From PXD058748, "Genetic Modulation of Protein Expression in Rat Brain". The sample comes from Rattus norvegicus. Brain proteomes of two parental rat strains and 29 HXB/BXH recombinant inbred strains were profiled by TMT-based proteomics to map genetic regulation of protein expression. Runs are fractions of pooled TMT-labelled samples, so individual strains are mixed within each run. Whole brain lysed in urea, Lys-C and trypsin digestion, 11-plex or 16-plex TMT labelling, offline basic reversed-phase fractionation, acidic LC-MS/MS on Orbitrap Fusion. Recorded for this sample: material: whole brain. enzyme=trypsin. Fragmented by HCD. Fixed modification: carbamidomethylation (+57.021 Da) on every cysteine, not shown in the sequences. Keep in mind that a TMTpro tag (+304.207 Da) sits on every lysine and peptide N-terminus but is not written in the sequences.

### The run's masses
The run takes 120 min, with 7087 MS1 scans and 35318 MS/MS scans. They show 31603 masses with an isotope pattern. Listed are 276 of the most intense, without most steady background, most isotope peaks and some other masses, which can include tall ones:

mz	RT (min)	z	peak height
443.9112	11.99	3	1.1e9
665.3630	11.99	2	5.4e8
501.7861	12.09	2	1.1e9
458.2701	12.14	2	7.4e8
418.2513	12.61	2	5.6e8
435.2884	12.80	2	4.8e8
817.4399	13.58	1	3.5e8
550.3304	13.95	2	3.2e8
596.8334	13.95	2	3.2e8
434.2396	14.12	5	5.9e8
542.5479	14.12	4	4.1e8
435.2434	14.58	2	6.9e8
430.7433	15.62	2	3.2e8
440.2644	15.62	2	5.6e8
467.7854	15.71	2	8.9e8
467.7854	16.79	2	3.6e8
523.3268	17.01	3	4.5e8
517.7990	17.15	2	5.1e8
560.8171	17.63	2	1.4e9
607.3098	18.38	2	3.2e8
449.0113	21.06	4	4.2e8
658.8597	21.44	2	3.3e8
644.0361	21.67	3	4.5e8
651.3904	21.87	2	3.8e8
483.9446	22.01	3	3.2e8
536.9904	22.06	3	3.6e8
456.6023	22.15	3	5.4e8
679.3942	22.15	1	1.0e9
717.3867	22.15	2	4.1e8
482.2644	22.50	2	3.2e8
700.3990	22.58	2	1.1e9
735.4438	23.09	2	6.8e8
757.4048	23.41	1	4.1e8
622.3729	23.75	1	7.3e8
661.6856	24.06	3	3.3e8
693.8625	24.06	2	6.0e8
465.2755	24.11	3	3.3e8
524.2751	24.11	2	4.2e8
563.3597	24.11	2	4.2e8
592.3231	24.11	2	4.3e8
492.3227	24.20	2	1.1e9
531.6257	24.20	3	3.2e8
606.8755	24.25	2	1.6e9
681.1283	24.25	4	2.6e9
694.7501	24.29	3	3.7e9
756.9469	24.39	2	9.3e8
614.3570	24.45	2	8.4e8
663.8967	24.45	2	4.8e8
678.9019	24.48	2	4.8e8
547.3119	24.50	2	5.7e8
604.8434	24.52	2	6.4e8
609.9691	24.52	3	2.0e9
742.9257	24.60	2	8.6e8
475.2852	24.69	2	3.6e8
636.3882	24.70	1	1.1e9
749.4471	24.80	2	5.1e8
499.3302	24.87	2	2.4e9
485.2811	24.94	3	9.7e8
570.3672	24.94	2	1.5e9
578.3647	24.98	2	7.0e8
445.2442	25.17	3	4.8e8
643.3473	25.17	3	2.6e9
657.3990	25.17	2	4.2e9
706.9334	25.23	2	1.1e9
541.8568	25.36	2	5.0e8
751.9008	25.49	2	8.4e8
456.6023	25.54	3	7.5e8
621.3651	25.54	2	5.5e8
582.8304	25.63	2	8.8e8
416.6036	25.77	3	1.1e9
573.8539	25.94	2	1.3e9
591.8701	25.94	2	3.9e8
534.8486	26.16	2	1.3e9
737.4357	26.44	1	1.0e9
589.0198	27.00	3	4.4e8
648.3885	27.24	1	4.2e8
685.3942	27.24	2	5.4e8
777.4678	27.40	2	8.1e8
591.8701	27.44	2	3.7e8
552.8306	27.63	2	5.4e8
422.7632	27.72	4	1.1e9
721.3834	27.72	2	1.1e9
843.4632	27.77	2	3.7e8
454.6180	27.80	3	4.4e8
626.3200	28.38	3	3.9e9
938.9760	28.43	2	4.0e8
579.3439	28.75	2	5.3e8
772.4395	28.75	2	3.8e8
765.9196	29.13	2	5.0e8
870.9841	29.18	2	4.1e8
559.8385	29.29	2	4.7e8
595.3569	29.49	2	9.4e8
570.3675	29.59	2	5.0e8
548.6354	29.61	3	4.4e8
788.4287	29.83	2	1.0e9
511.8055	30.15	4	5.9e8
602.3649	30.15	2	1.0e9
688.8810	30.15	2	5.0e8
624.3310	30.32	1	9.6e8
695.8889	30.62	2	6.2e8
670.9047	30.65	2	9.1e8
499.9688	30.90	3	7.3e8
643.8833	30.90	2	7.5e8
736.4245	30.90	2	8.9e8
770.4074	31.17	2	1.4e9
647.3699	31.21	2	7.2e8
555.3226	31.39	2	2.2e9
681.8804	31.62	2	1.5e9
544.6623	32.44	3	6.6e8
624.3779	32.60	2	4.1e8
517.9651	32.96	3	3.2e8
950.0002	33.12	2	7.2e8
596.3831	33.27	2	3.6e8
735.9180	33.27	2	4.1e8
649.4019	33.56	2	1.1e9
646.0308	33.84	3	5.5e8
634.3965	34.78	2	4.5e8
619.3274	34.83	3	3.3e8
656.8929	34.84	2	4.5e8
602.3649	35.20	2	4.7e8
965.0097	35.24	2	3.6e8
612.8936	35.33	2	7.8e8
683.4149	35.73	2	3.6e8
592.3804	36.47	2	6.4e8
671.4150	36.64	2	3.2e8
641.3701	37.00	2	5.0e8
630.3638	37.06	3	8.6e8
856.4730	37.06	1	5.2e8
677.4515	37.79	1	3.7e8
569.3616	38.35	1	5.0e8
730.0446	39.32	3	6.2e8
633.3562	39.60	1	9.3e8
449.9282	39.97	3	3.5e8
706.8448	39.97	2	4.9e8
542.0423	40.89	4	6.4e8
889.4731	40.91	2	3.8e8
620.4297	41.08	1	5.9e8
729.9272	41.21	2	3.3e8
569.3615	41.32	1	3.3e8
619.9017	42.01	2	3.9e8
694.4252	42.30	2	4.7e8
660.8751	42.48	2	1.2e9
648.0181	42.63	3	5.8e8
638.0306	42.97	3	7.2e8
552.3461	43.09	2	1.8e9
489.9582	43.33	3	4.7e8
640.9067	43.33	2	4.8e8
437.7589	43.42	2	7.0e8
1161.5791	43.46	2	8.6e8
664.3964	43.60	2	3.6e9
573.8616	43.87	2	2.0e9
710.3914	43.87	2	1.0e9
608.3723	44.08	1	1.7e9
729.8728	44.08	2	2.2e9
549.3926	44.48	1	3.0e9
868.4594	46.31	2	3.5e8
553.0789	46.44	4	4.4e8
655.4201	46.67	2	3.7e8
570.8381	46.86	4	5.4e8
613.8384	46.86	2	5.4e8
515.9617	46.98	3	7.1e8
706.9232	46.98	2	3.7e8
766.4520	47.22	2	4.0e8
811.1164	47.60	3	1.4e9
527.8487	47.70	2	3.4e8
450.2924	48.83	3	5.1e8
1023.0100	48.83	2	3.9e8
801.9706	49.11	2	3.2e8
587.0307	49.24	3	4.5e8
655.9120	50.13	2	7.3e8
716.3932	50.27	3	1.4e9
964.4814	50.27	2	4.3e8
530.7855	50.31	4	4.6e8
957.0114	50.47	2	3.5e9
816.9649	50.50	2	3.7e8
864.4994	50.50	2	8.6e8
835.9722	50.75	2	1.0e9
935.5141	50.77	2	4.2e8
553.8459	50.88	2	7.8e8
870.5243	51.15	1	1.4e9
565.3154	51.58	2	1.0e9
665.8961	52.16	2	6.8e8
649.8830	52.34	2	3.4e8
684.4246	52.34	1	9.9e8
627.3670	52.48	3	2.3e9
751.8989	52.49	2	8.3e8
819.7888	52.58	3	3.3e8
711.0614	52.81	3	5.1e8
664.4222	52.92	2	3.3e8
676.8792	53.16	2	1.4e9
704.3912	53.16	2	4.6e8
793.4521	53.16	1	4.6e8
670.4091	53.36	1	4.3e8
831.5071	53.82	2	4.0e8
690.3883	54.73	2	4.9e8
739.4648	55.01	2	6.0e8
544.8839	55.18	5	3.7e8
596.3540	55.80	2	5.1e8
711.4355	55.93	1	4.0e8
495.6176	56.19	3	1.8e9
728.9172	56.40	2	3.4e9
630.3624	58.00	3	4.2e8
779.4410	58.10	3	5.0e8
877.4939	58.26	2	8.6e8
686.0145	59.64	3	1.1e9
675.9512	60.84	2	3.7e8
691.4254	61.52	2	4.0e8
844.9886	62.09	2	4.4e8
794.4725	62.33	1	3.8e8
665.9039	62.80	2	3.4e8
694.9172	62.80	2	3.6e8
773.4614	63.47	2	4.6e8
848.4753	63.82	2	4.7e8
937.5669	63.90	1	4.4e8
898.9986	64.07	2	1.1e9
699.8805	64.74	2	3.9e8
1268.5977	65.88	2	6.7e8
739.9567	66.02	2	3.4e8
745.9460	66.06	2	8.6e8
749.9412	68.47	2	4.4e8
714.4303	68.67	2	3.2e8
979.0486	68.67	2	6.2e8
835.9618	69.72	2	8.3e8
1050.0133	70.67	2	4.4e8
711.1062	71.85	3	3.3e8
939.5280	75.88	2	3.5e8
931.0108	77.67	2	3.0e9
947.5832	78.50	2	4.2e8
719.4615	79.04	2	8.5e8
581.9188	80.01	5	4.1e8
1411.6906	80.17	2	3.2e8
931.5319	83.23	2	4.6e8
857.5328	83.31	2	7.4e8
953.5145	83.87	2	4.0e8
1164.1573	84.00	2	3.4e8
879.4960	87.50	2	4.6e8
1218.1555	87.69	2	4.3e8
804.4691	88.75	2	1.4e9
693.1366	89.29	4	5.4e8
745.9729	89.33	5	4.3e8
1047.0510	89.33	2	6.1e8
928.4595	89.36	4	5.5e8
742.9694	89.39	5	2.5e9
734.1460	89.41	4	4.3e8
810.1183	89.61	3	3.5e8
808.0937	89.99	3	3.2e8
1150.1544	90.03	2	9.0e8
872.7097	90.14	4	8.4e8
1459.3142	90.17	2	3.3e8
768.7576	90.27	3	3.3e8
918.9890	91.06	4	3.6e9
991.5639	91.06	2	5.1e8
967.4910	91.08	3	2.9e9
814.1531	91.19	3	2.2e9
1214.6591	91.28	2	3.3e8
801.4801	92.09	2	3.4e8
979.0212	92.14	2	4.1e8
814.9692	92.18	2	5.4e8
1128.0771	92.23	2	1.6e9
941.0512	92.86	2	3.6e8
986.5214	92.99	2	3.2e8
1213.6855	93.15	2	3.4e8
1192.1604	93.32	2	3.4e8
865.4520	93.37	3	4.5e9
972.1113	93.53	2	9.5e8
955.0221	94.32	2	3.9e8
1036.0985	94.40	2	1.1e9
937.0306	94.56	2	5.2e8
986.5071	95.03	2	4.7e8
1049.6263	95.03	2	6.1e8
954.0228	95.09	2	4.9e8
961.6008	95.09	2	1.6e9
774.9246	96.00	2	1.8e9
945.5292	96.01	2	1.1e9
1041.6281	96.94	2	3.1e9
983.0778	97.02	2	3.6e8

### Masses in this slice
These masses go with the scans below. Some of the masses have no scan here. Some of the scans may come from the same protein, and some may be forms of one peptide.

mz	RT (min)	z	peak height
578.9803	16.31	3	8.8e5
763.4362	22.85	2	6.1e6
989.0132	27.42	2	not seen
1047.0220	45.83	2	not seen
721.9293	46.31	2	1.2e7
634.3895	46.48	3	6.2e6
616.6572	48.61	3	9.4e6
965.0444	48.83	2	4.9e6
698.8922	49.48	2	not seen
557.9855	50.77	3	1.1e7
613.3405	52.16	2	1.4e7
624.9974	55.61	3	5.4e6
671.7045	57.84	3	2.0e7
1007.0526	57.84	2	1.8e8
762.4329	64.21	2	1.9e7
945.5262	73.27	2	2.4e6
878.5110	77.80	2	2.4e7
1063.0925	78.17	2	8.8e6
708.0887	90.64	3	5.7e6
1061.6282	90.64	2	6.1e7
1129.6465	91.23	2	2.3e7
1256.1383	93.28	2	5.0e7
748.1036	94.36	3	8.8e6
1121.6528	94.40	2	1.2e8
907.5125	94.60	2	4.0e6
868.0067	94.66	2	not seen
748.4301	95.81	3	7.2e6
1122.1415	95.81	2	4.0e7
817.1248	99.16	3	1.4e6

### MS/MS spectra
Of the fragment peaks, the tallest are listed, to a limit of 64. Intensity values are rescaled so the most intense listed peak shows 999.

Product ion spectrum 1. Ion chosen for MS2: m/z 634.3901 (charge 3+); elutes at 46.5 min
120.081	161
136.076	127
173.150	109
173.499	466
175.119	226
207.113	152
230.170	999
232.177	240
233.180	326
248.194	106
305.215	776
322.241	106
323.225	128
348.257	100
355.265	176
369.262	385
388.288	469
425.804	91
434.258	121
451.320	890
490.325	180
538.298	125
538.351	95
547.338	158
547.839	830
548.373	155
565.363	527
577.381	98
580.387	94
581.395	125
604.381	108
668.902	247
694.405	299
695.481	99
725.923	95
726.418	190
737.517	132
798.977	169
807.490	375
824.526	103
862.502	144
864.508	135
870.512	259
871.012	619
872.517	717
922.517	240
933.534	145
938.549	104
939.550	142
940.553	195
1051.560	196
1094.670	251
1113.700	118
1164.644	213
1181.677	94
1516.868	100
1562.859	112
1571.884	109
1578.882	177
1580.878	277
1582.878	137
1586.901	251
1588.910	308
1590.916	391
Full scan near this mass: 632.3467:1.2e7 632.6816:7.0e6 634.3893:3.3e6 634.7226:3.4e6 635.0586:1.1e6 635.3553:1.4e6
Candidate peptides:
1. KIEDLENK, 99%
From: Thyroid hormone receptor interactor 11 (Trip11, A0A8I5ZKA2)
Annotation: y1 (451.320), b4^2 (547.839), tag ion (305.215), y2 (565.363), b1^2 (369.262), y4 (807.490), y3 (694.405), b4 (1094.670), b6^2 (668.902), y5 (922.517), y7 (1164.644), y6 (1051.560), b3^2 (490.325), b1 (737.517), b5^2 (604.381), b7^2 (725.923), b2^2 (425.804)

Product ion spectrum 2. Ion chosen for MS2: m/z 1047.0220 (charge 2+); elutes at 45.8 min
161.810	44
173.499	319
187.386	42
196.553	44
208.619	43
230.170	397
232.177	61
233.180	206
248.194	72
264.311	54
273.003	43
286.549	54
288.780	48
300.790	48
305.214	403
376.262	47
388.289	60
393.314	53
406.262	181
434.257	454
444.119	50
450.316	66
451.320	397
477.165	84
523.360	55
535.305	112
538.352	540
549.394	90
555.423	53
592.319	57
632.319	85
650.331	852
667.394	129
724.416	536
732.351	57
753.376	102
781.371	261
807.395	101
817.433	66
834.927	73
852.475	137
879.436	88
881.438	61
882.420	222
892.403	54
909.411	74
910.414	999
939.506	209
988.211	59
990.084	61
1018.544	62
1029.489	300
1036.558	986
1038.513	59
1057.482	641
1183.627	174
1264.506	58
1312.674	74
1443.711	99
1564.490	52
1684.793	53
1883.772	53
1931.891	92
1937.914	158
Candidate peptides:
1. ETDMEFPSQGESK, 99%
From: E3 SUMO-protein ligase RanBP2 (Ranbp2, A0A8I5YC36)
Annotation: b5 (910.414), y7 (1036.558), b3 (650.331), b6 (1057.482), y2 (538.352), y4 (724.416), b1 (434.257), tag ion (305.214), y1 (451.320), a6 (1029.489), b4 (781.371), a5 (882.420), y6 (939.506), a1 (406.262), y8 (1183.627), y5 (852.475), y3 (667.394), b2 (535.305), a4 (753.376), y10 (1443.711), b3-18 (632.319), int. TDME (477.165), y9 (1312.674), y7-18 (1018.544), precursor-17^2 (1038.513), y8^2 (592.319), b5-18 (892.403)

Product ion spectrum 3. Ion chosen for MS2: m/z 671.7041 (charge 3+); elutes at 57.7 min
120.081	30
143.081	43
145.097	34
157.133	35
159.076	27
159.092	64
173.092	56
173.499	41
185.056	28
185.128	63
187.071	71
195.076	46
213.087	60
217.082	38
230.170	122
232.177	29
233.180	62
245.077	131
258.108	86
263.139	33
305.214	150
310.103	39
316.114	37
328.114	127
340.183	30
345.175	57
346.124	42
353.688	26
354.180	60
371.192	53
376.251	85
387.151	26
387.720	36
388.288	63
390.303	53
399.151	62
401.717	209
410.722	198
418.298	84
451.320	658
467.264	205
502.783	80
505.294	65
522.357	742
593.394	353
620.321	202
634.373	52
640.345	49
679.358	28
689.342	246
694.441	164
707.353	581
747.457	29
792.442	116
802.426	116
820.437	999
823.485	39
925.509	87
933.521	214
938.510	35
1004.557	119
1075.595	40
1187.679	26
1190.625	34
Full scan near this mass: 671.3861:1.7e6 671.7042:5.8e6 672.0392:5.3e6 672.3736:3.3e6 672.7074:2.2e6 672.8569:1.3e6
Candidate peptides:
1. AEDSLLAADETAAK, 99%
From: Isoform 2 of Tropomyosin alpha-1 chain (Tpm1, P04692-2) (or a close relative)
Annotation: b5 (820.437), y2 (522.357), y1 (451.320), b4 (707.353), y3 (593.394), b4-18 (689.342), b6 (933.521), b3 (620.321), y4 (694.441), tag ion (305.214), int. ED (245.077), int. DET-18 (328.114), b7 (1004.557), b5-18 (802.426), a5 (792.442), int. AAD (258.108), b1 (376.251), int. AD (187.071), b2 (505.294), int. LA (185.128), int. TA (173.092), int. LAAD (371.192), int. AA (143.081), int. DET (346.124), b8 (1075.595), y5 (823.485), int. ED-28 (217.082), int. ADE (316.114), int. LA-28 (157.133), y6 (938.510), int. TA-28 (145.097), b9 (1190.625), a4 (679.358), int. AD-28 (159.076), int. AADE (387.151)

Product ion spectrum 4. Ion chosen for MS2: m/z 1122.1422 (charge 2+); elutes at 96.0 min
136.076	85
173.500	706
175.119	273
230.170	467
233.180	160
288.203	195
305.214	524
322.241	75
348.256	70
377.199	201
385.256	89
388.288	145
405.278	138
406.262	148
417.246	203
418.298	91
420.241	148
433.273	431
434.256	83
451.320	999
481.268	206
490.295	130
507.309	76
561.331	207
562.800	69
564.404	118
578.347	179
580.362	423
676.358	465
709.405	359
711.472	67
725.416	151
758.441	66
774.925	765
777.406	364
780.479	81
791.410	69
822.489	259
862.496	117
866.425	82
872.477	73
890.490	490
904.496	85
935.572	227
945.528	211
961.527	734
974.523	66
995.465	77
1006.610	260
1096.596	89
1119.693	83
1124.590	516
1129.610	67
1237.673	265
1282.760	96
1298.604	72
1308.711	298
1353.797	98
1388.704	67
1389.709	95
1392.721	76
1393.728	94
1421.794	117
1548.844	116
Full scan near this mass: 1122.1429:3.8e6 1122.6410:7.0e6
Candidate peptides:
1. QGADTLAYIALLEEK, 99%
From: Metaxin (Mtx3, A0ABK0LPS2)
Annotation: y1 (451.320), b7 (961.527), tag ion (305.214), b8 (1124.590), b6 (890.490), b4 (676.358), b1 (433.273), y2 (580.362), b5 (777.406), y3 (709.405), b10 (1308.711), b9 (1237.673), y6 (1006.610), y4 (822.489), y5 (935.572), b3 (561.331), a1 (405.278), b2 (490.295), b11 (1421.794), a6 (862.496), y9 (1353.797), y8 (1282.760), a8 (1096.596), immonium Y (136.076), y7 (1119.693), b6-18 (872.477)

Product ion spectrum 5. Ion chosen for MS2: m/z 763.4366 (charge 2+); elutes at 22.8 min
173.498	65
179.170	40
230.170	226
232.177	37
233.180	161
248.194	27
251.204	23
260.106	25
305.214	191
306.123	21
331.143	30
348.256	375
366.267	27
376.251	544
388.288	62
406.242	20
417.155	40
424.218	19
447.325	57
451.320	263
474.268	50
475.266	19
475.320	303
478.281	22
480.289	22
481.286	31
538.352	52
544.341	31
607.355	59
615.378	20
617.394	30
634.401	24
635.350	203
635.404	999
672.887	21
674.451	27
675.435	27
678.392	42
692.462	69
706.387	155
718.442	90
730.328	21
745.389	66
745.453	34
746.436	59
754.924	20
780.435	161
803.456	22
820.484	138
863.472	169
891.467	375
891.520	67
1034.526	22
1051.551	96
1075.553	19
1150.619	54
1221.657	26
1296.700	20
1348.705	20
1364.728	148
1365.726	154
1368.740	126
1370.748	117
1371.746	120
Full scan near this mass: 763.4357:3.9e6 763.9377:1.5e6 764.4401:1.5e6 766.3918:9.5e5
Candidate peptides:
1. AVCAGQPSK, 99%
From: HBS1-like protein (Hbs1l, Q6AXM7)
Annotation: y3 (635.404), b1 (376.251), b6 (891.467), a1 (348.256), b2 (475.320), y1 (451.320), b3 (635.350), tag ion (305.214), a6 (863.472), b4 (706.387), y5 (820.484), y7 (1051.551), y6 (891.520), a3 (607.355), y4-17 (746.436), a2 (447.325), y8 (1150.619), y2 (538.352), a4 (678.392), int. CAGQ (417.155), y4-18 (745.453), y3-18 (617.394), int. VCA (331.143), int. VC (260.106), y7-17 (1034.526), y5-17 (803.456), precursor-17^2 (754.924), b8 (1075.553)

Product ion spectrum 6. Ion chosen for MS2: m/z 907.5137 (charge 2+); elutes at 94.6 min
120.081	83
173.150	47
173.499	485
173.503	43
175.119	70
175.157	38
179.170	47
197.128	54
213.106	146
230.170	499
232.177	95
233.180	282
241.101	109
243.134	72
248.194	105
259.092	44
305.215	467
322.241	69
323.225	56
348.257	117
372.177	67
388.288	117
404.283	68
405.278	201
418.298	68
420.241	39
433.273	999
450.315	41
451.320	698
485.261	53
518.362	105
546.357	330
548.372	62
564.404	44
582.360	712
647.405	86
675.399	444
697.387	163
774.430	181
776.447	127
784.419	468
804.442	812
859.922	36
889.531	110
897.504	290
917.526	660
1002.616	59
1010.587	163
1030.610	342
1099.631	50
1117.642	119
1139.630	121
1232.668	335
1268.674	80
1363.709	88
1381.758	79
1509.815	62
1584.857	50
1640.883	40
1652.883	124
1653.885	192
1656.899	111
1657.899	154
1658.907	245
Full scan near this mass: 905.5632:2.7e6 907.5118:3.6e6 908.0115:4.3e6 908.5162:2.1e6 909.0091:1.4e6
Candidate peptides:
1. QLEELLSDMK, 99%
From: Chromodomain-helicase-DNA-binding protein 5 (Chd5, D3ZD32)
Annotation: b1 (433.273), b4 (804.442), y2 (582.360), y1 (451.320), b5 (917.526), y4 (784.419), tag ion (305.215), b3 (675.399), b6 (1030.610), b8 (1232.668), b2 (546.357), y5 (897.504), a1 (405.278), y3 (697.387), y6 (1010.587), a4 (776.447), y7 (1139.630), b7 (1117.642), a5 (889.531), a2 (518.362), b9 (1363.709), a3 (647.405), y8 (1268.674), y9 (1381.758), int. LE (243.134), int. LEE (372.177), a6 (1002.616), int. LEEL (485.261), b7-18 (1099.631), int. EE (259.092)

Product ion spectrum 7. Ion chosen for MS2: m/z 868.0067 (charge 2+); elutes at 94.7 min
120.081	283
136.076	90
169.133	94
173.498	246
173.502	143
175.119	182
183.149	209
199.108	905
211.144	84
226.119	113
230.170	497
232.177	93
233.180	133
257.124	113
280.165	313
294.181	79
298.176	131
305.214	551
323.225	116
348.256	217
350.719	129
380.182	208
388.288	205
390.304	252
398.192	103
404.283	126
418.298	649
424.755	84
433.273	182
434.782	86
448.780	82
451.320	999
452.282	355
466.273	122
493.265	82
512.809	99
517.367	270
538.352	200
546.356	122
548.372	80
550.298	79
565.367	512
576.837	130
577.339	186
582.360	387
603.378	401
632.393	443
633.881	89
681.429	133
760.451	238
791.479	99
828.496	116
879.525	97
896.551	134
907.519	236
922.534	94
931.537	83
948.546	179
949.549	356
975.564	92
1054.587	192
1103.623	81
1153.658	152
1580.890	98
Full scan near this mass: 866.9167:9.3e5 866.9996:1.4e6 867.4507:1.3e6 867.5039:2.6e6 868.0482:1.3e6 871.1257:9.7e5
Candidate peptides:
1. LVDQFFVMK, 99%
From: Dedicator of cytokinesis protein 4 (Dock4, A0A8I5ZNR8)
Annotation: y1 (451.320), b1 (418.298), tag ion (305.214), b3 (632.393), y2 (582.360), immonium F (120.081), b2 (517.367), a1 (390.304), b4 (760.451), b5 (907.519), b6 (1054.587), b7 (1153.658), y3 (681.429), y4 (828.496), a5 (879.525), y5 (975.564), y6 (1103.623)

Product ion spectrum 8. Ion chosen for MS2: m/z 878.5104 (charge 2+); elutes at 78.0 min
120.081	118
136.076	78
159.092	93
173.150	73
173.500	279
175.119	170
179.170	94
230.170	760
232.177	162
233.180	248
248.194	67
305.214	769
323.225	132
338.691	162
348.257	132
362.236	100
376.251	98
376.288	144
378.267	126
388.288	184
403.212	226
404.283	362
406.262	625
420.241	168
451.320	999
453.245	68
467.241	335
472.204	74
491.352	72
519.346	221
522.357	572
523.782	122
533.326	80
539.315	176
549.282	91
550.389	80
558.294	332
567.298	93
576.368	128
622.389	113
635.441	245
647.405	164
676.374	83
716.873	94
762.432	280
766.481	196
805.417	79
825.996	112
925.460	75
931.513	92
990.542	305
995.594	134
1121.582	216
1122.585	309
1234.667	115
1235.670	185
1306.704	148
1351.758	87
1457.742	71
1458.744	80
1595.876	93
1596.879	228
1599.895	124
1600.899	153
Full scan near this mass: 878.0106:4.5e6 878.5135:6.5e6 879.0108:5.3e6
Candidate peptides:
1. TLGADDIMLAK, 99%
From: Phosphorylase b kinase regulatory subunit alpha, skeletal muscle isoform (Phka1, Q64649)
Annotation: y1 (451.320), tag ion (305.214), b1 (406.262), y2 (522.357), b7 (990.542), b5 (762.432), y3 (635.441), b2 (519.346), b8 (1121.582), y4 (766.481), b4 (647.405), b3 (576.368), a1 (378.267), b9 (1234.667), a2 (491.352)

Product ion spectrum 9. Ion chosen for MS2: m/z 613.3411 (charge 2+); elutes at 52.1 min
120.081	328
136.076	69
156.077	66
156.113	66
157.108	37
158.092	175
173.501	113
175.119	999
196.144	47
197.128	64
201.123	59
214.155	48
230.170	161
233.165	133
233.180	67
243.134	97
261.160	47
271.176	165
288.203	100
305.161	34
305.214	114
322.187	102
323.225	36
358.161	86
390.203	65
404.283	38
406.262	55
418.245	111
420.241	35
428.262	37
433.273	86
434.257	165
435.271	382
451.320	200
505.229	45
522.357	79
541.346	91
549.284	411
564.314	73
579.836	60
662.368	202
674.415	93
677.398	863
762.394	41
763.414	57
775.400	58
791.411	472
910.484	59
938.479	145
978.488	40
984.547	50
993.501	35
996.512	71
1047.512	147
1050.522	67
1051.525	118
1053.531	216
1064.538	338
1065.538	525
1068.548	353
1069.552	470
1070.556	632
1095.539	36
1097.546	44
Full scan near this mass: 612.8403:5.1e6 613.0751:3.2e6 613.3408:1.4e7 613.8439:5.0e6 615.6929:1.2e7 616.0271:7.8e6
Candidate peptides:
1. EDIEFIR, 50%
2. EDLEFIR, 50%
The sequence fits with Ile and with Leu.
From: Aspartate--tRNA ligase, mitochondrial (Dars2, Q3KRD0)
Annotation for the leading candidate: y1 (175.119), y5 (677.398), b4 (791.411), b2 (549.284), y3 (435.271), immonium F (120.081), b3 (662.368), y1-17 (158.092), b1 (434.257), y2-17 (271.176), b5 (938.479), int. FI-28 (233.165), tag ion (305.214), y3-17 (418.245), y2 (288.203), int. IE (243.134), int. DIE (358.161), y4 (564.314), int. IEF (390.203), a5 (910.484), y6-17 (775.400), a4 (763.414), a1 (406.262), int. FI (261.160), int. DIEF (505.229), y1-18 (157.108)

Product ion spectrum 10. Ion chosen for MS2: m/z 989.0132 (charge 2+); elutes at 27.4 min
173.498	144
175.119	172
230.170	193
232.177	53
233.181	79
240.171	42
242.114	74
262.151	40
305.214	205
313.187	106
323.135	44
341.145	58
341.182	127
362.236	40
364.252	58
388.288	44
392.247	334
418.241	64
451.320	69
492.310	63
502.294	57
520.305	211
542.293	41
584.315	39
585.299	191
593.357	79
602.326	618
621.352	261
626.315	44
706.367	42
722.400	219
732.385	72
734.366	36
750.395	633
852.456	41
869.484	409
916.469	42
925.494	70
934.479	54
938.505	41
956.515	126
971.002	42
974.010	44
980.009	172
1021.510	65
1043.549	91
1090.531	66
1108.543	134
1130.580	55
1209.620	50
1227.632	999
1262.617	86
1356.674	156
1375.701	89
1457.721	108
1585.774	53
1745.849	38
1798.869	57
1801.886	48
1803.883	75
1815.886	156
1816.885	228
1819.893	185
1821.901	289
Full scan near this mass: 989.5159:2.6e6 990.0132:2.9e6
Candidate peptides:
1. SQTEPSSSPGIPSGVSR, 99%
From: 3-phosphoinositide-dependent protein kinase 1 (Pdpk1, O55173)
Annotation: y13 (1227.632), b4 (750.395), y6 (602.326), y9 (869.484), b1 (392.247), b3 (621.352), a4 (722.400), b2 (520.305), tag ion (305.214), y6-17 (585.299), precursor-18^2 (980.009), y1 (175.119), y14 (1356.674), b8 (1108.543), int. PSGV (341.182), y10 (956.515), y15 (1457.721), y11 (1043.549), b11 (1375.701), b10 (1262.617), a3 (593.357), int. SPG (242.114), b4-18 (732.385), b8-18 (1090.531), b7 (1021.510), y4 (418.241), a2 (492.310), a1 (364.252), b2-18 (502.294), y12 (1130.580), b6 (934.479), y16 (1585.774), y13-18 (1209.620), b6-18 (916.469), y9-17 (852.456), y10-18 (938.505), y2 (262.151), y6-18 (584.315)

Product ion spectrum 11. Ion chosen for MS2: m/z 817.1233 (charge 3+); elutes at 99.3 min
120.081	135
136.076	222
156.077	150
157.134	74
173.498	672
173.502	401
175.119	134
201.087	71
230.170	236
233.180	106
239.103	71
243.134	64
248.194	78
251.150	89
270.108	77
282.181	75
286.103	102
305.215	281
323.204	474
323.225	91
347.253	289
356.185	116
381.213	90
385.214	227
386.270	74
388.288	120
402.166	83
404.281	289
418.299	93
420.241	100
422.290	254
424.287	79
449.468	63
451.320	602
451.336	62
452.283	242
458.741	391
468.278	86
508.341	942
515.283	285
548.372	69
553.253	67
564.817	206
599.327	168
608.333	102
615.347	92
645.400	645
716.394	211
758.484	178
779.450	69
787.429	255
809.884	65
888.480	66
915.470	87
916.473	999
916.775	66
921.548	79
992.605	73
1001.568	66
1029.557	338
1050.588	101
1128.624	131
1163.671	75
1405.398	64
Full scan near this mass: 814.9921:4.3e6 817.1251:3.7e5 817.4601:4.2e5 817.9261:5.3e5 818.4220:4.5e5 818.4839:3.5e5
Candidate peptides:
1. FYTAEIVSALEYLHGK, 99%
From: 3-phosphoinositide-dependent protein kinase 1 (Pdpk1, O55173)
Annotation: b5 (916.473), y2 (508.341), y3 (645.400), y1 (451.320), y3^2 (323.204), b6 (1029.557), tag ion (305.215), b4 (787.429), b1 (452.283), immonium Y (136.076), b3 (716.394), y4 (758.484), immonium F (120.081), b7 (1128.624), y6 (1050.588), b2 (615.347), int. LH (251.150), y5 (921.548), a1 (424.287), y7 (1163.671), int. AE (201.087), a6 (1001.568), a5 (888.480), int. EI (243.134)

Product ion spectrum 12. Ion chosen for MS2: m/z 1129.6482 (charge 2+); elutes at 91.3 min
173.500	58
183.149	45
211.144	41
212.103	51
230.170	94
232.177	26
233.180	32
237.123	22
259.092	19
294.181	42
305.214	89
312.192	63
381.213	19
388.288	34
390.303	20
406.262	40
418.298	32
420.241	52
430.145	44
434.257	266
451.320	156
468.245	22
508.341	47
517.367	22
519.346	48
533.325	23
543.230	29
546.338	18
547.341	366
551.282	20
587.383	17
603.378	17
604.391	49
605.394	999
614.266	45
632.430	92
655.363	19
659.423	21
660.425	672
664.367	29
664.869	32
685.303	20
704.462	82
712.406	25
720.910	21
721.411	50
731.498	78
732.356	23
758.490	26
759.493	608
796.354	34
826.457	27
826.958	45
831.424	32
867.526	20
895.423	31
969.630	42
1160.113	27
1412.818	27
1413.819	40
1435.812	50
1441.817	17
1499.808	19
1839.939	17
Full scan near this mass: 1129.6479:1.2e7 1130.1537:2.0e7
Candidate peptides:
1. ELLVPLTSSM(+15.99)YVPGK, 99%
From: Prefoldin subunit 5 (Pfdn5_predicted, A6KCU4)
Annotation: y3 (605.394), b3 (660.425), b4 (759.493), b2 (547.341), b1 (434.257), y1 (451.320), a3 (632.430), tag ion (305.214), y4 (704.462), a4 (731.498), int. PLT (312.192), y11-64 (1435.812), a2 (519.346), y2 (508.341), int. PL-28 (183.149), b6 (969.630), int. PLT-18 (294.181), int. PL (211.144), a1 (406.262), y5 (867.526), y11 (1499.808), y3-18 (587.383)

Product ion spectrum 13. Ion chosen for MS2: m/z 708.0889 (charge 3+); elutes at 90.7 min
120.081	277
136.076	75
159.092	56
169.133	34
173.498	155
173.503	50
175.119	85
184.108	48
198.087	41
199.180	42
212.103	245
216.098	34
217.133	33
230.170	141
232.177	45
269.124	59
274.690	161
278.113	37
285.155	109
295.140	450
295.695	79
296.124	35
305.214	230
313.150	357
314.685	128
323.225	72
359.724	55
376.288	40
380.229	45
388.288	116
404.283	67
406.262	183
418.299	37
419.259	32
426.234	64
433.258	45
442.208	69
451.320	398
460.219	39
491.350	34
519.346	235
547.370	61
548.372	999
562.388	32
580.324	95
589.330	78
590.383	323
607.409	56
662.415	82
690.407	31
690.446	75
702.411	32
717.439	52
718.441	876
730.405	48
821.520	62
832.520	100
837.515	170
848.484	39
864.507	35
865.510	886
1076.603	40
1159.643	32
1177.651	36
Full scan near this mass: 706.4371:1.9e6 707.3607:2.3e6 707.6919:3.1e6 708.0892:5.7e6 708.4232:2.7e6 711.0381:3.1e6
Candidate peptides:
1. TLAQFPNTLLGNPK, 99%
From: Potassium voltage-gated channel subfamily A member 1 (Kcna1, P10499)
Annotation: y2 (548.372), b5 (865.510), b4 (718.441), int. PNT-18 (295.140), y1 (451.320), int. PNT (313.150), b3 (590.383), immonium F (120.081), int. PN (212.103), b2 (519.346), tag ion (305.214), b1 (406.262), a5 (837.515), y2^2 (274.690), int. LGN (285.155), y5 (832.520), y3 (662.415), a4 (690.446), int. PNTL (426.234), int. GNP (269.124), int. PN-28 (184.108), int. NT-18 (198.087), b7 (1076.603), b5-17 (848.484), int. FPNT (460.219), b8 (1177.651), a2 (491.350), int. NT (216.098), precursor-17^3 (702.411), a3 (562.388), b8-18 (1159.643)

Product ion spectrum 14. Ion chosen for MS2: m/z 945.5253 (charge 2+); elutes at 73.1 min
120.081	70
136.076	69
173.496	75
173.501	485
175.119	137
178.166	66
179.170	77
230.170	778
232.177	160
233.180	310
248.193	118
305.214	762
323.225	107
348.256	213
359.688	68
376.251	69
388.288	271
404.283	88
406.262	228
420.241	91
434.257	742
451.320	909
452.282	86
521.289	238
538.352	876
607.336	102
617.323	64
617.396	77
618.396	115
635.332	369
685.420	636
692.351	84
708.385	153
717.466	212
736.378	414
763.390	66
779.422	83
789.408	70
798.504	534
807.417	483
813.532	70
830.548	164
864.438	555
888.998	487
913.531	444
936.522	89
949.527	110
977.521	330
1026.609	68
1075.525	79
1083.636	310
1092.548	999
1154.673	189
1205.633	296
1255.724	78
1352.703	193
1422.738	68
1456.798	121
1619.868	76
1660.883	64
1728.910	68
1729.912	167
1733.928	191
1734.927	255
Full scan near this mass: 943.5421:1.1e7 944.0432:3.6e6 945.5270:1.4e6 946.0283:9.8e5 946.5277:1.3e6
Candidate peptides:
1. ESNTAGIDIFSK, 99%
From: Chloride intracellular channel protein 5 (Clic5, Q9EPT8)
Annotation: b8 (1092.548), y1 (451.320), y2 (538.352), tag ion (305.214), b1 (434.257), y3 (685.420), b6 (864.438), y4 (798.504), b5 (807.417), y5 (913.531), b4 (736.378), b3 (635.332), b7 (977.521), y7 (1083.636), b9 (1205.633), b2 (521.289), a1 (406.262), b10 (1352.703), y8 (1154.673), a4 (708.385), y11 (1456.798), a7 (949.527), a3 (607.336), precursor-18^2 (936.522), a5 (779.422), b8-17 (1075.525), y9 (1255.724), immonium F (120.081), b5-18 (789.408), y6 (1026.609), b3-18 (617.323)

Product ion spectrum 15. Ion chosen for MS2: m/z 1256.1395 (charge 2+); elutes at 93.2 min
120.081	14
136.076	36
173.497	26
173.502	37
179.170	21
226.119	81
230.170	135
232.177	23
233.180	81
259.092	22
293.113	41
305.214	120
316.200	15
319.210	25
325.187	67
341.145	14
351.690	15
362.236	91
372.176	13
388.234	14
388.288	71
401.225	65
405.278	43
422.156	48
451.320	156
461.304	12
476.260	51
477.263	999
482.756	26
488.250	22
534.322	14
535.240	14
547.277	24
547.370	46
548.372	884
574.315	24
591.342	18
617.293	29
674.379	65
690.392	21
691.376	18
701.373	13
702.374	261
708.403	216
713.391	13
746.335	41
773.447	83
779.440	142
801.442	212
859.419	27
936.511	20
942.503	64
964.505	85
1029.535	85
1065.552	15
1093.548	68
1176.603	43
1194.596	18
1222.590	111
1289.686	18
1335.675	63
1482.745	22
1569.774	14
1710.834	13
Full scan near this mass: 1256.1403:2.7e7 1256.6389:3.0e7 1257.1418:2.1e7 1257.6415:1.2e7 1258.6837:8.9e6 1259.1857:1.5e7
Candidate peptides:
1. GDPQVYEELFSYACPK, 99%
From: Eukaryotic translation initiation factor 3 subunit L (Eif3l, A0A8I5ZLD0)
Annotation: b2 (477.263), y2 (548.372), b4 (702.374), y3 (708.403), b5 (801.442), y1 (451.320), y4 (779.440), tag ion (305.214), b8 (1222.590), b1 (362.236), y6 (1029.535), b6 (964.505), a5 (773.447), int. PQ (226.119), b7 (1093.548), int. PQV (325.187), a4 (674.379), y5 (942.503), b9 (1335.675), int. YEE (422.156), y7 (1176.603), int. PQVYEE (746.335), int. YE (293.113), immonium Y (136.076), int. PQVYE (617.293), b3 (574.315), int. PQVY (488.250), b10 (1482.745), int. EE (259.092), y3-18 (690.392), a6 (936.511), y3-17 (691.376), y8 (1289.686), a8 (1194.596), a7 (1065.552), b11 (1569.774), int. DPQ (341.145), immonium F (120.081), int. YEEL (535.240), int. EEL (372.176), y11 (1710.834)

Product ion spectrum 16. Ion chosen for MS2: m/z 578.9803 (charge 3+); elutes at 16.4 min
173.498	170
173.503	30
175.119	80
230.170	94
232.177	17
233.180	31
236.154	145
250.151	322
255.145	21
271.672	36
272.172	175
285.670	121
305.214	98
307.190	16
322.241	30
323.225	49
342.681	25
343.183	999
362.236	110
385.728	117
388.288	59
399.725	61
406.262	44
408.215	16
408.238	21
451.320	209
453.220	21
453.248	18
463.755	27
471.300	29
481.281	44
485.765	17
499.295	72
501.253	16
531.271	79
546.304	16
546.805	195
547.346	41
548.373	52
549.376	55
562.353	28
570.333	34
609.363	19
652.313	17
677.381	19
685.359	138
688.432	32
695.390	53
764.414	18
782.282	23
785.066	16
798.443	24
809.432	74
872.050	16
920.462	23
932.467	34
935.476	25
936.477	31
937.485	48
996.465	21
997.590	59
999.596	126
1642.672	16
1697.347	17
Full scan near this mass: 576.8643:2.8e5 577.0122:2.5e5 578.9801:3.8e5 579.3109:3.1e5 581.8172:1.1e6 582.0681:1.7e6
Candidate peptides:
1. GHADIQNDEK, 99%
From: Serine/threonine-protein kinase SMG1 (Smg1, A0A8I6GK52)
Annotation: b4^2 (343.183), b2^2 (250.151), y1 (451.320), b4 (685.359), b3^2 (285.670), b1 (362.236), tag ion (305.214), y4 (809.432), b2 (499.295), b5^2 (399.725), y3 (695.390), y5 (937.485), b2-18 (481.281), b3 (570.333), a2 (471.300), y2-18 (562.353), b6^2 (463.755), b5 (798.443), y5-17 (920.462), y3-18 (677.381)

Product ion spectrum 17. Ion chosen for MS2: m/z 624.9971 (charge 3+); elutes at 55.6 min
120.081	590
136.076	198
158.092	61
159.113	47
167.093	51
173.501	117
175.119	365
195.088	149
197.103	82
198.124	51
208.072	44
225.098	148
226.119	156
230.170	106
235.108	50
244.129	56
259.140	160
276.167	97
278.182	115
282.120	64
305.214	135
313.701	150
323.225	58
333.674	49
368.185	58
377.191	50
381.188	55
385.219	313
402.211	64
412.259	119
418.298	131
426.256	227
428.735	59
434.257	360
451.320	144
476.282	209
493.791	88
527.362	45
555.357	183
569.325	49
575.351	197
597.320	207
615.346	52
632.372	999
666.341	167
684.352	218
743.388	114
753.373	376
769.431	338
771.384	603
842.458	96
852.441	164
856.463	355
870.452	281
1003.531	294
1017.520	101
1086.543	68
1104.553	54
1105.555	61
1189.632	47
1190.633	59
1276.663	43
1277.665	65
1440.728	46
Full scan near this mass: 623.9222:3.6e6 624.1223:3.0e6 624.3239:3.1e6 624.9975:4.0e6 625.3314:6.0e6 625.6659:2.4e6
Candidate peptides:
1. EYSSVFSHGVSITR, 99%
From: Dedicator of cytokinesis protein 4 (Dock4, A0A8I5ZNR8)
Annotation: y6 (632.372), b4 (771.384), immonium F (120.081), b4-18 (753.373), y1 (175.119), b1 (434.257), y8 (856.463), y7 (769.431), y7^2 (385.219), y9 (1003.531), b5 (870.452), b3 (684.352), y4 (476.282), b2 (597.320), immonium Y (136.076), y5 (575.351), b3-18 (666.341), b5-18 (852.441), y2-17 (259.140), int. GVS-18 (226.119), int. HG (195.088), int. SH (225.098), tag ion (305.214), a4 (743.388), b6 (1017.520), y2 (276.167), a5 (842.458), int. SH-28 (197.103), b7-18 (1086.543), y12 M+1 (1277.665), int. SHG (282.120), b7 M+1 (1105.555), y1-17 (158.092), y11 M+1 (1190.633), y8^2 (428.735), int. GVS (244.129), int. SHGV (381.188), b7 (1104.553), y6-17 (615.346), int. HG-28 (167.093), int. FS (235.108), a2 (569.325), y11 (1189.632), y12 (1276.663)

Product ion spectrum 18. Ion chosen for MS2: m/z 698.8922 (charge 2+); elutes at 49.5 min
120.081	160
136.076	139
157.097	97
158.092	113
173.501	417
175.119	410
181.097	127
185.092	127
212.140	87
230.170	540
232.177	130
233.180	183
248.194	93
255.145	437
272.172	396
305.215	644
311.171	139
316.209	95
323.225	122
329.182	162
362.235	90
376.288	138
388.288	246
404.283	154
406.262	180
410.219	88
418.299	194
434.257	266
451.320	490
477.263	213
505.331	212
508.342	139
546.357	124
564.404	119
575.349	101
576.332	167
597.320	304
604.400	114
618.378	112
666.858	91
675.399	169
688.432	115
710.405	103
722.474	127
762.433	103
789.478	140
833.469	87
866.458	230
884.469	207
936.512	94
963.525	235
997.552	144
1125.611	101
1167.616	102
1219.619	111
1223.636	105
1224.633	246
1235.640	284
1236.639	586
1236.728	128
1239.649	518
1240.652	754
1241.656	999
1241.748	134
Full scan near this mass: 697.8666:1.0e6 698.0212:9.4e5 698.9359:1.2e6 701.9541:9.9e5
Candidate peptides:
1. EYLSSLQPR, 99%
From: THO complex subunit 5 homolog (Thoc5, Q68FX7)
Annotation: tag ion (305.215), y2-17 (255.145), y1 (175.119), y2 (272.172), b2 (597.320), b1 (434.257), y8 (963.525), b5-18 (866.458), b5 (884.469), a1 (406.262), int. SLQ (329.182), b6 (997.552), int. SLQ-18 (311.171), immonium Y (136.076), y1-17 (158.092), b3 (710.405), b7 (1125.611)

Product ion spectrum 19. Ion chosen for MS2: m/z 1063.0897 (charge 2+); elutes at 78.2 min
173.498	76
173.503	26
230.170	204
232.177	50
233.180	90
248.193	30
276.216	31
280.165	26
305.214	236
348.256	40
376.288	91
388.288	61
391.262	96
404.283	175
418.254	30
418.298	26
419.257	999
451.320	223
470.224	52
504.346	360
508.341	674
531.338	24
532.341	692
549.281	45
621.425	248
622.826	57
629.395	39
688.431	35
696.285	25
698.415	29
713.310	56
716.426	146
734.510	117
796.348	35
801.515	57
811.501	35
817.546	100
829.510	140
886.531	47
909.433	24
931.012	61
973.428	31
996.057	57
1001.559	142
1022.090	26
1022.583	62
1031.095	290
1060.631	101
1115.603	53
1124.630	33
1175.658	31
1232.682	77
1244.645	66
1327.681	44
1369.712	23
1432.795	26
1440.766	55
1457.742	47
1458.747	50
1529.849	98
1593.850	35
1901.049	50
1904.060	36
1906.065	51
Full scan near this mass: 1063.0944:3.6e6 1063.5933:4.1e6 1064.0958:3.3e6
Candidate peptides:
1. NLPSLGDNEM(+15.99)LIGK, 99%
From: Solute carrier family 7, member 14 (Slc7a14, D3ZSU3)
Annotation: b1 (419.257), b2 (532.341), y2 (508.341), a2 (504.346), precursor-64^2 (1031.095), y3 (621.425), tag ion (305.214), y1 (451.320), b4 (716.426), b7 (1001.559), b5 (829.510), y4 (734.510), y7-64 (1060.631), y5-64 (817.546), y12-64 (1529.849), a1 (391.262), y9-64 (1232.682), b9 (1244.645), a5 (801.515), b11-64 (1440.766), b8 (1115.603), int. PSLGD (470.224), b6 (886.531), b10-64 (1327.681), b3 (629.395), a4 (688.431), b5-18 (811.501), y12 (1593.850), y7 (1124.630), y8-64 (1175.658), b4-18 (698.415), y11-64 (1432.795)

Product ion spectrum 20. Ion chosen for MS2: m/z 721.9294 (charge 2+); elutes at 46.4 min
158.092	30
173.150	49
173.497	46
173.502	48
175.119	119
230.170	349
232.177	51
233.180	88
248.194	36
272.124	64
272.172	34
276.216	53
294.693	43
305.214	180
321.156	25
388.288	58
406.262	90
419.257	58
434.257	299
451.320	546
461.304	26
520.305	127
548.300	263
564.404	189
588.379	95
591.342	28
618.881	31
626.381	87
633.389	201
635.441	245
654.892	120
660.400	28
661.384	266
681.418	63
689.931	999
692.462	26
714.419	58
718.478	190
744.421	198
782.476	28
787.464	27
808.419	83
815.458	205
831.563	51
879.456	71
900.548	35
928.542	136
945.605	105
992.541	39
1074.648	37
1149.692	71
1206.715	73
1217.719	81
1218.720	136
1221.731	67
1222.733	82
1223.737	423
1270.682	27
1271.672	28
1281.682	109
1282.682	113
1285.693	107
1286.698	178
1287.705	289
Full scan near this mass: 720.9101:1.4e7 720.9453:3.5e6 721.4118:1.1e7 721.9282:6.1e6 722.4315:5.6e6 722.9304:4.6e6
Candidate peptides:
1. ENLM(+15.99)ALK, 99%
From: Palmitoyl-protein thioesterase 1 (Ppt1, P45479)
Annotation: precursor-64^2 (689.931), y1 (451.320), b1 (434.257), b3 (661.384), b2 (548.300), y3 (635.441), b5-64 (815.458), a3 (633.389), b4-64 (744.421), y4-64 (718.478), y2 (564.404), tag ion (305.214), b6-64 (928.542), a2 (520.305), y6-64 (945.605), a1 (406.262), b4 (808.419), b5 (879.456), y5-64 (831.563), b6 (992.541), y4 (782.476)

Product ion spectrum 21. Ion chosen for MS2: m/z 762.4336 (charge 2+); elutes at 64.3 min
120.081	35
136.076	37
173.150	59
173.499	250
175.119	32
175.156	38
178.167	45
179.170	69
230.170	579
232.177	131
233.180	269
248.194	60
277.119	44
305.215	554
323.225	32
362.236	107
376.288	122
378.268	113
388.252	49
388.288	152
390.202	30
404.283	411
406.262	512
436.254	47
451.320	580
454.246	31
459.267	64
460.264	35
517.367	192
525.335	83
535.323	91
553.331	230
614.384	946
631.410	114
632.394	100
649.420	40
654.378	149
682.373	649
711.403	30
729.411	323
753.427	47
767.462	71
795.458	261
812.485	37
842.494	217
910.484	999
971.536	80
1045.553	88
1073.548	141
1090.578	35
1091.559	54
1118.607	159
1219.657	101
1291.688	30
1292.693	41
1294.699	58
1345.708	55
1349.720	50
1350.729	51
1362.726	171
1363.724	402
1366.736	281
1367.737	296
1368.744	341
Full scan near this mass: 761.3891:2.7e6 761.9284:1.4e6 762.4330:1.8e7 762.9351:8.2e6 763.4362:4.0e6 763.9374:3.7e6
Candidate peptides:
1. TFELDYK, 99%
From: Beta-galactosidase (Glb1, A6I3N5)
Annotation: b5 (910.484), y2 (614.384), b3 (682.373), y1 (451.320), tag ion (305.215), b1 (406.262), y3 (729.411), b4 (795.458), b2 (553.331), y4 (842.494), y6 (1118.607), a3 (654.378), b6 (1073.548), a1 (378.268), b2-18 (535.323), a6 (1045.553), a2 (525.335), y5 (971.536), a4 (767.462), precursor-18^2 (753.427), int. FE (277.119), immonium Y (136.076), immonium F (120.081), y3-18 (711.403), int. FEL (390.202)

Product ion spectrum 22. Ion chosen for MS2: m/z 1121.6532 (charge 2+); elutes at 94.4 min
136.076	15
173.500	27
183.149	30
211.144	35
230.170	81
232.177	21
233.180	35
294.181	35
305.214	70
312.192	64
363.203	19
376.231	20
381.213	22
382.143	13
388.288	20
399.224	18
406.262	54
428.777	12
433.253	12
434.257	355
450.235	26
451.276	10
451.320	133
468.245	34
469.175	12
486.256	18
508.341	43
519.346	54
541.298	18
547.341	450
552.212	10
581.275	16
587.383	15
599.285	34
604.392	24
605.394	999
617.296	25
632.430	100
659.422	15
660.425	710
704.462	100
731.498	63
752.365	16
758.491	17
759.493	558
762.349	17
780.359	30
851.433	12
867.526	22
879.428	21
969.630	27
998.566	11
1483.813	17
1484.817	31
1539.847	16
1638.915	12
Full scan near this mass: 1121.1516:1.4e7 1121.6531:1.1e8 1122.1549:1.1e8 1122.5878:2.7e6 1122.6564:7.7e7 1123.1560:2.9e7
Relative to scan 12, this peptide measures about 15.99 Da lighter. Shared peaks include scan 12's b3, b4, b6, y1, y2, y3, y4 and y5. Moved by the same mass: scan 12's y11 to 1483.813.
Candidate peptides:
1. ELLVPLTSSMYVPGK, 99%
From: Prefoldin subunit 5 (Pfdn5_predicted, A6KCU4)
Annotation: y3 (605.394), b3 (660.425), b4 (759.493), b2 (547.341), b1 (434.257), y1 (451.320), y4 (704.462), a3 (632.430), tag ion (305.214), int. PLT (312.192), a4 (731.498), a1 (406.262), a2 (519.346), y2 (508.341), int. PLT-18 (294.181), int. PL (211.144), y11 M+1 (1484.817), int. PL-28 (183.149), b6 (969.630), int. PLTSSM (617.296), y5 (867.526), int. PLTSS (486.256), int. PLTS (399.224), y11 (1483.813), immonium Y (136.076), y3-18 (587.383), int. SMY (382.143), int. SSMY (469.175), y6 (998.566)

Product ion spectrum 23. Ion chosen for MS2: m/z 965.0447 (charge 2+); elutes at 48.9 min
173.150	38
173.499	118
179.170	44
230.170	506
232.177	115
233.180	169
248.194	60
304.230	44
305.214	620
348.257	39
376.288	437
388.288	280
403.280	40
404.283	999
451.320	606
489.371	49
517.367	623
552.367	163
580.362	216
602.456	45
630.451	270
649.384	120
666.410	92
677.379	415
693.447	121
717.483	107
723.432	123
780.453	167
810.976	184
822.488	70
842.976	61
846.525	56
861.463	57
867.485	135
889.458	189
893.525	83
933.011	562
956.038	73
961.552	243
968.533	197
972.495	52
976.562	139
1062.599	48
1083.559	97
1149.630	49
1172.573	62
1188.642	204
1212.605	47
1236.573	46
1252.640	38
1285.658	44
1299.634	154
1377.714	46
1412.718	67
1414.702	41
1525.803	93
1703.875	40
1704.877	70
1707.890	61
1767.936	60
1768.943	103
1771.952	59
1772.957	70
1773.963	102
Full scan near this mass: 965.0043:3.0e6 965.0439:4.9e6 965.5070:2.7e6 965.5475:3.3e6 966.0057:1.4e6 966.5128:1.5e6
Candidate peptides:
1. VLLSEDTSGGNTK, 99%
From: Isoform 1 of Natural resistance-associated macrophage protein 2 (Slc11a2, O54902-2)
Annotation: b1 (404.283), b2 (517.367), tag ion (305.214), y1 (451.320), a1 (376.288), b3 (630.451), b6 (961.552), b9-18 (1188.642), y7 (968.533), y5 (780.453), y2 (552.367), y10 (1299.634), y6 (867.485), y4 (723.432), y3-17 (649.384), b4 (717.483), y8 (1083.559), y12 (1525.803), y3 (666.410), precursor-18^2 (956.038), y11 (1412.718), b5 (846.525), b8 (1149.630), a2 (489.371), b7 (1062.599), y9 (1212.605), b11 (1377.714), a3 (602.456)

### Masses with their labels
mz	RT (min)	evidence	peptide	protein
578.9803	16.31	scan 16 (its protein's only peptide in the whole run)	GHADIQNDEK	Smg1 (rests on one peptide)
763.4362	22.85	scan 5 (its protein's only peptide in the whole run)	AVCAGQPSK	Hbs1l (rests on one peptide)
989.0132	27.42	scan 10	SQTEPSSSPGIPSGVSR	Pdpk1
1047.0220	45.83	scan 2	ETDMEFPSQGESK	Ranbp2
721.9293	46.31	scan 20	ENLM(+15.99)ALK	Ppt1
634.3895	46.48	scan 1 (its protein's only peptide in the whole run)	KIEDLENK	Trip11 (rests on one peptide)
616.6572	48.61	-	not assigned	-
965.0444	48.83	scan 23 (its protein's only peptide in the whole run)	VLLSEDTSGGNTK	Slc11a2 (rests on one peptide)
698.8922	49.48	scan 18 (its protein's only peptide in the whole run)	EYLSSLQPR	Thoc5 (rests on one peptide)
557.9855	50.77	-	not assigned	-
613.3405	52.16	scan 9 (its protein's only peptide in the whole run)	EDIEFIR (I or L uncertain)	Dars2 (rests on one peptide)
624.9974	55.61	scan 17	EYSSVFSHGVSITR	Dock4
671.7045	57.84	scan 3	AEDSLLAADETAAK	Tpm1 (or a close relative)
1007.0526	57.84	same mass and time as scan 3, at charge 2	AEDSLLAADETAAK	Tpm1 (or a close relative)
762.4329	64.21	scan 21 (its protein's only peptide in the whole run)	TFELDYK	Glb1 (rests on one peptide)
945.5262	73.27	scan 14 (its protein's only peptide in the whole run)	ESNTAGIDIFSK	Clic5 (rests on one peptide)
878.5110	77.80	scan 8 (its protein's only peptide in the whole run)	TLGADDIMLAK	Phka1 (rests on one peptide)
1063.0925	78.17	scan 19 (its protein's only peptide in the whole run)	NLPSLGDNEM(+15.99)LIGK	Slc7a14 (rests on one peptide)
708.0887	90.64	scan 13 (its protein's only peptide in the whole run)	TLAQFPNTLLGNPK	Kcna1 (rests on one peptide)
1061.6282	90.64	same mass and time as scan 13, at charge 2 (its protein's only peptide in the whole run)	TLAQFPNTLLGNPK	Kcna1 (rests on one peptide)
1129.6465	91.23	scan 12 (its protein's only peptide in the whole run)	ELLVPLTSSM(+15.99)YVPGK	Prefoldin subunit 5 (A6KCU4) (rests on one peptide)
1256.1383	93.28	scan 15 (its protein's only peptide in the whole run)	GDPQVYEELFSYACPK	Eif3l (rests on one peptide)
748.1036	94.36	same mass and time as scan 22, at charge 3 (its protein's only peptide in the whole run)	ELLVPLTSSMYVPGK	Prefoldin subunit 5 (A6KCU4) (rests on one peptide)
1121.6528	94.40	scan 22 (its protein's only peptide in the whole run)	ELLVPLTSSMYVPGK	Prefoldin subunit 5 (A6KCU4) (rests on one peptide)
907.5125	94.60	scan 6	QLEELLSDMK	Chd5
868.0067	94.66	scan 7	LVDQFFVMK	Dock4
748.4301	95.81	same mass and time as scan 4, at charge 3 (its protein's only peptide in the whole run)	QGADTLAYIALLEEK	Mtx3 (rests on one peptide)
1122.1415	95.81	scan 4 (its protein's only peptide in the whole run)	QGADTLAYIALLEEK	Mtx3 (rests on one peptide)
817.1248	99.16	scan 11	FYTAEIVSALEYLHGK	Pdpk1

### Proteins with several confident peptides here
- Scans 7 and 17: 2 peptides of Dedicator of cytokinesis protein 4 (Dock4, A0A8I5ZNR8). These scans cover residues 374-387 and 1585-1593 of its 1978 residues.
- Scans 10 and 11: 2 peptides of 3-phosphoinositide-dependent protein kinase 1 (Pdpk1, O55173). These scans cover residues 31-47 and 187-202 of its 559 residues.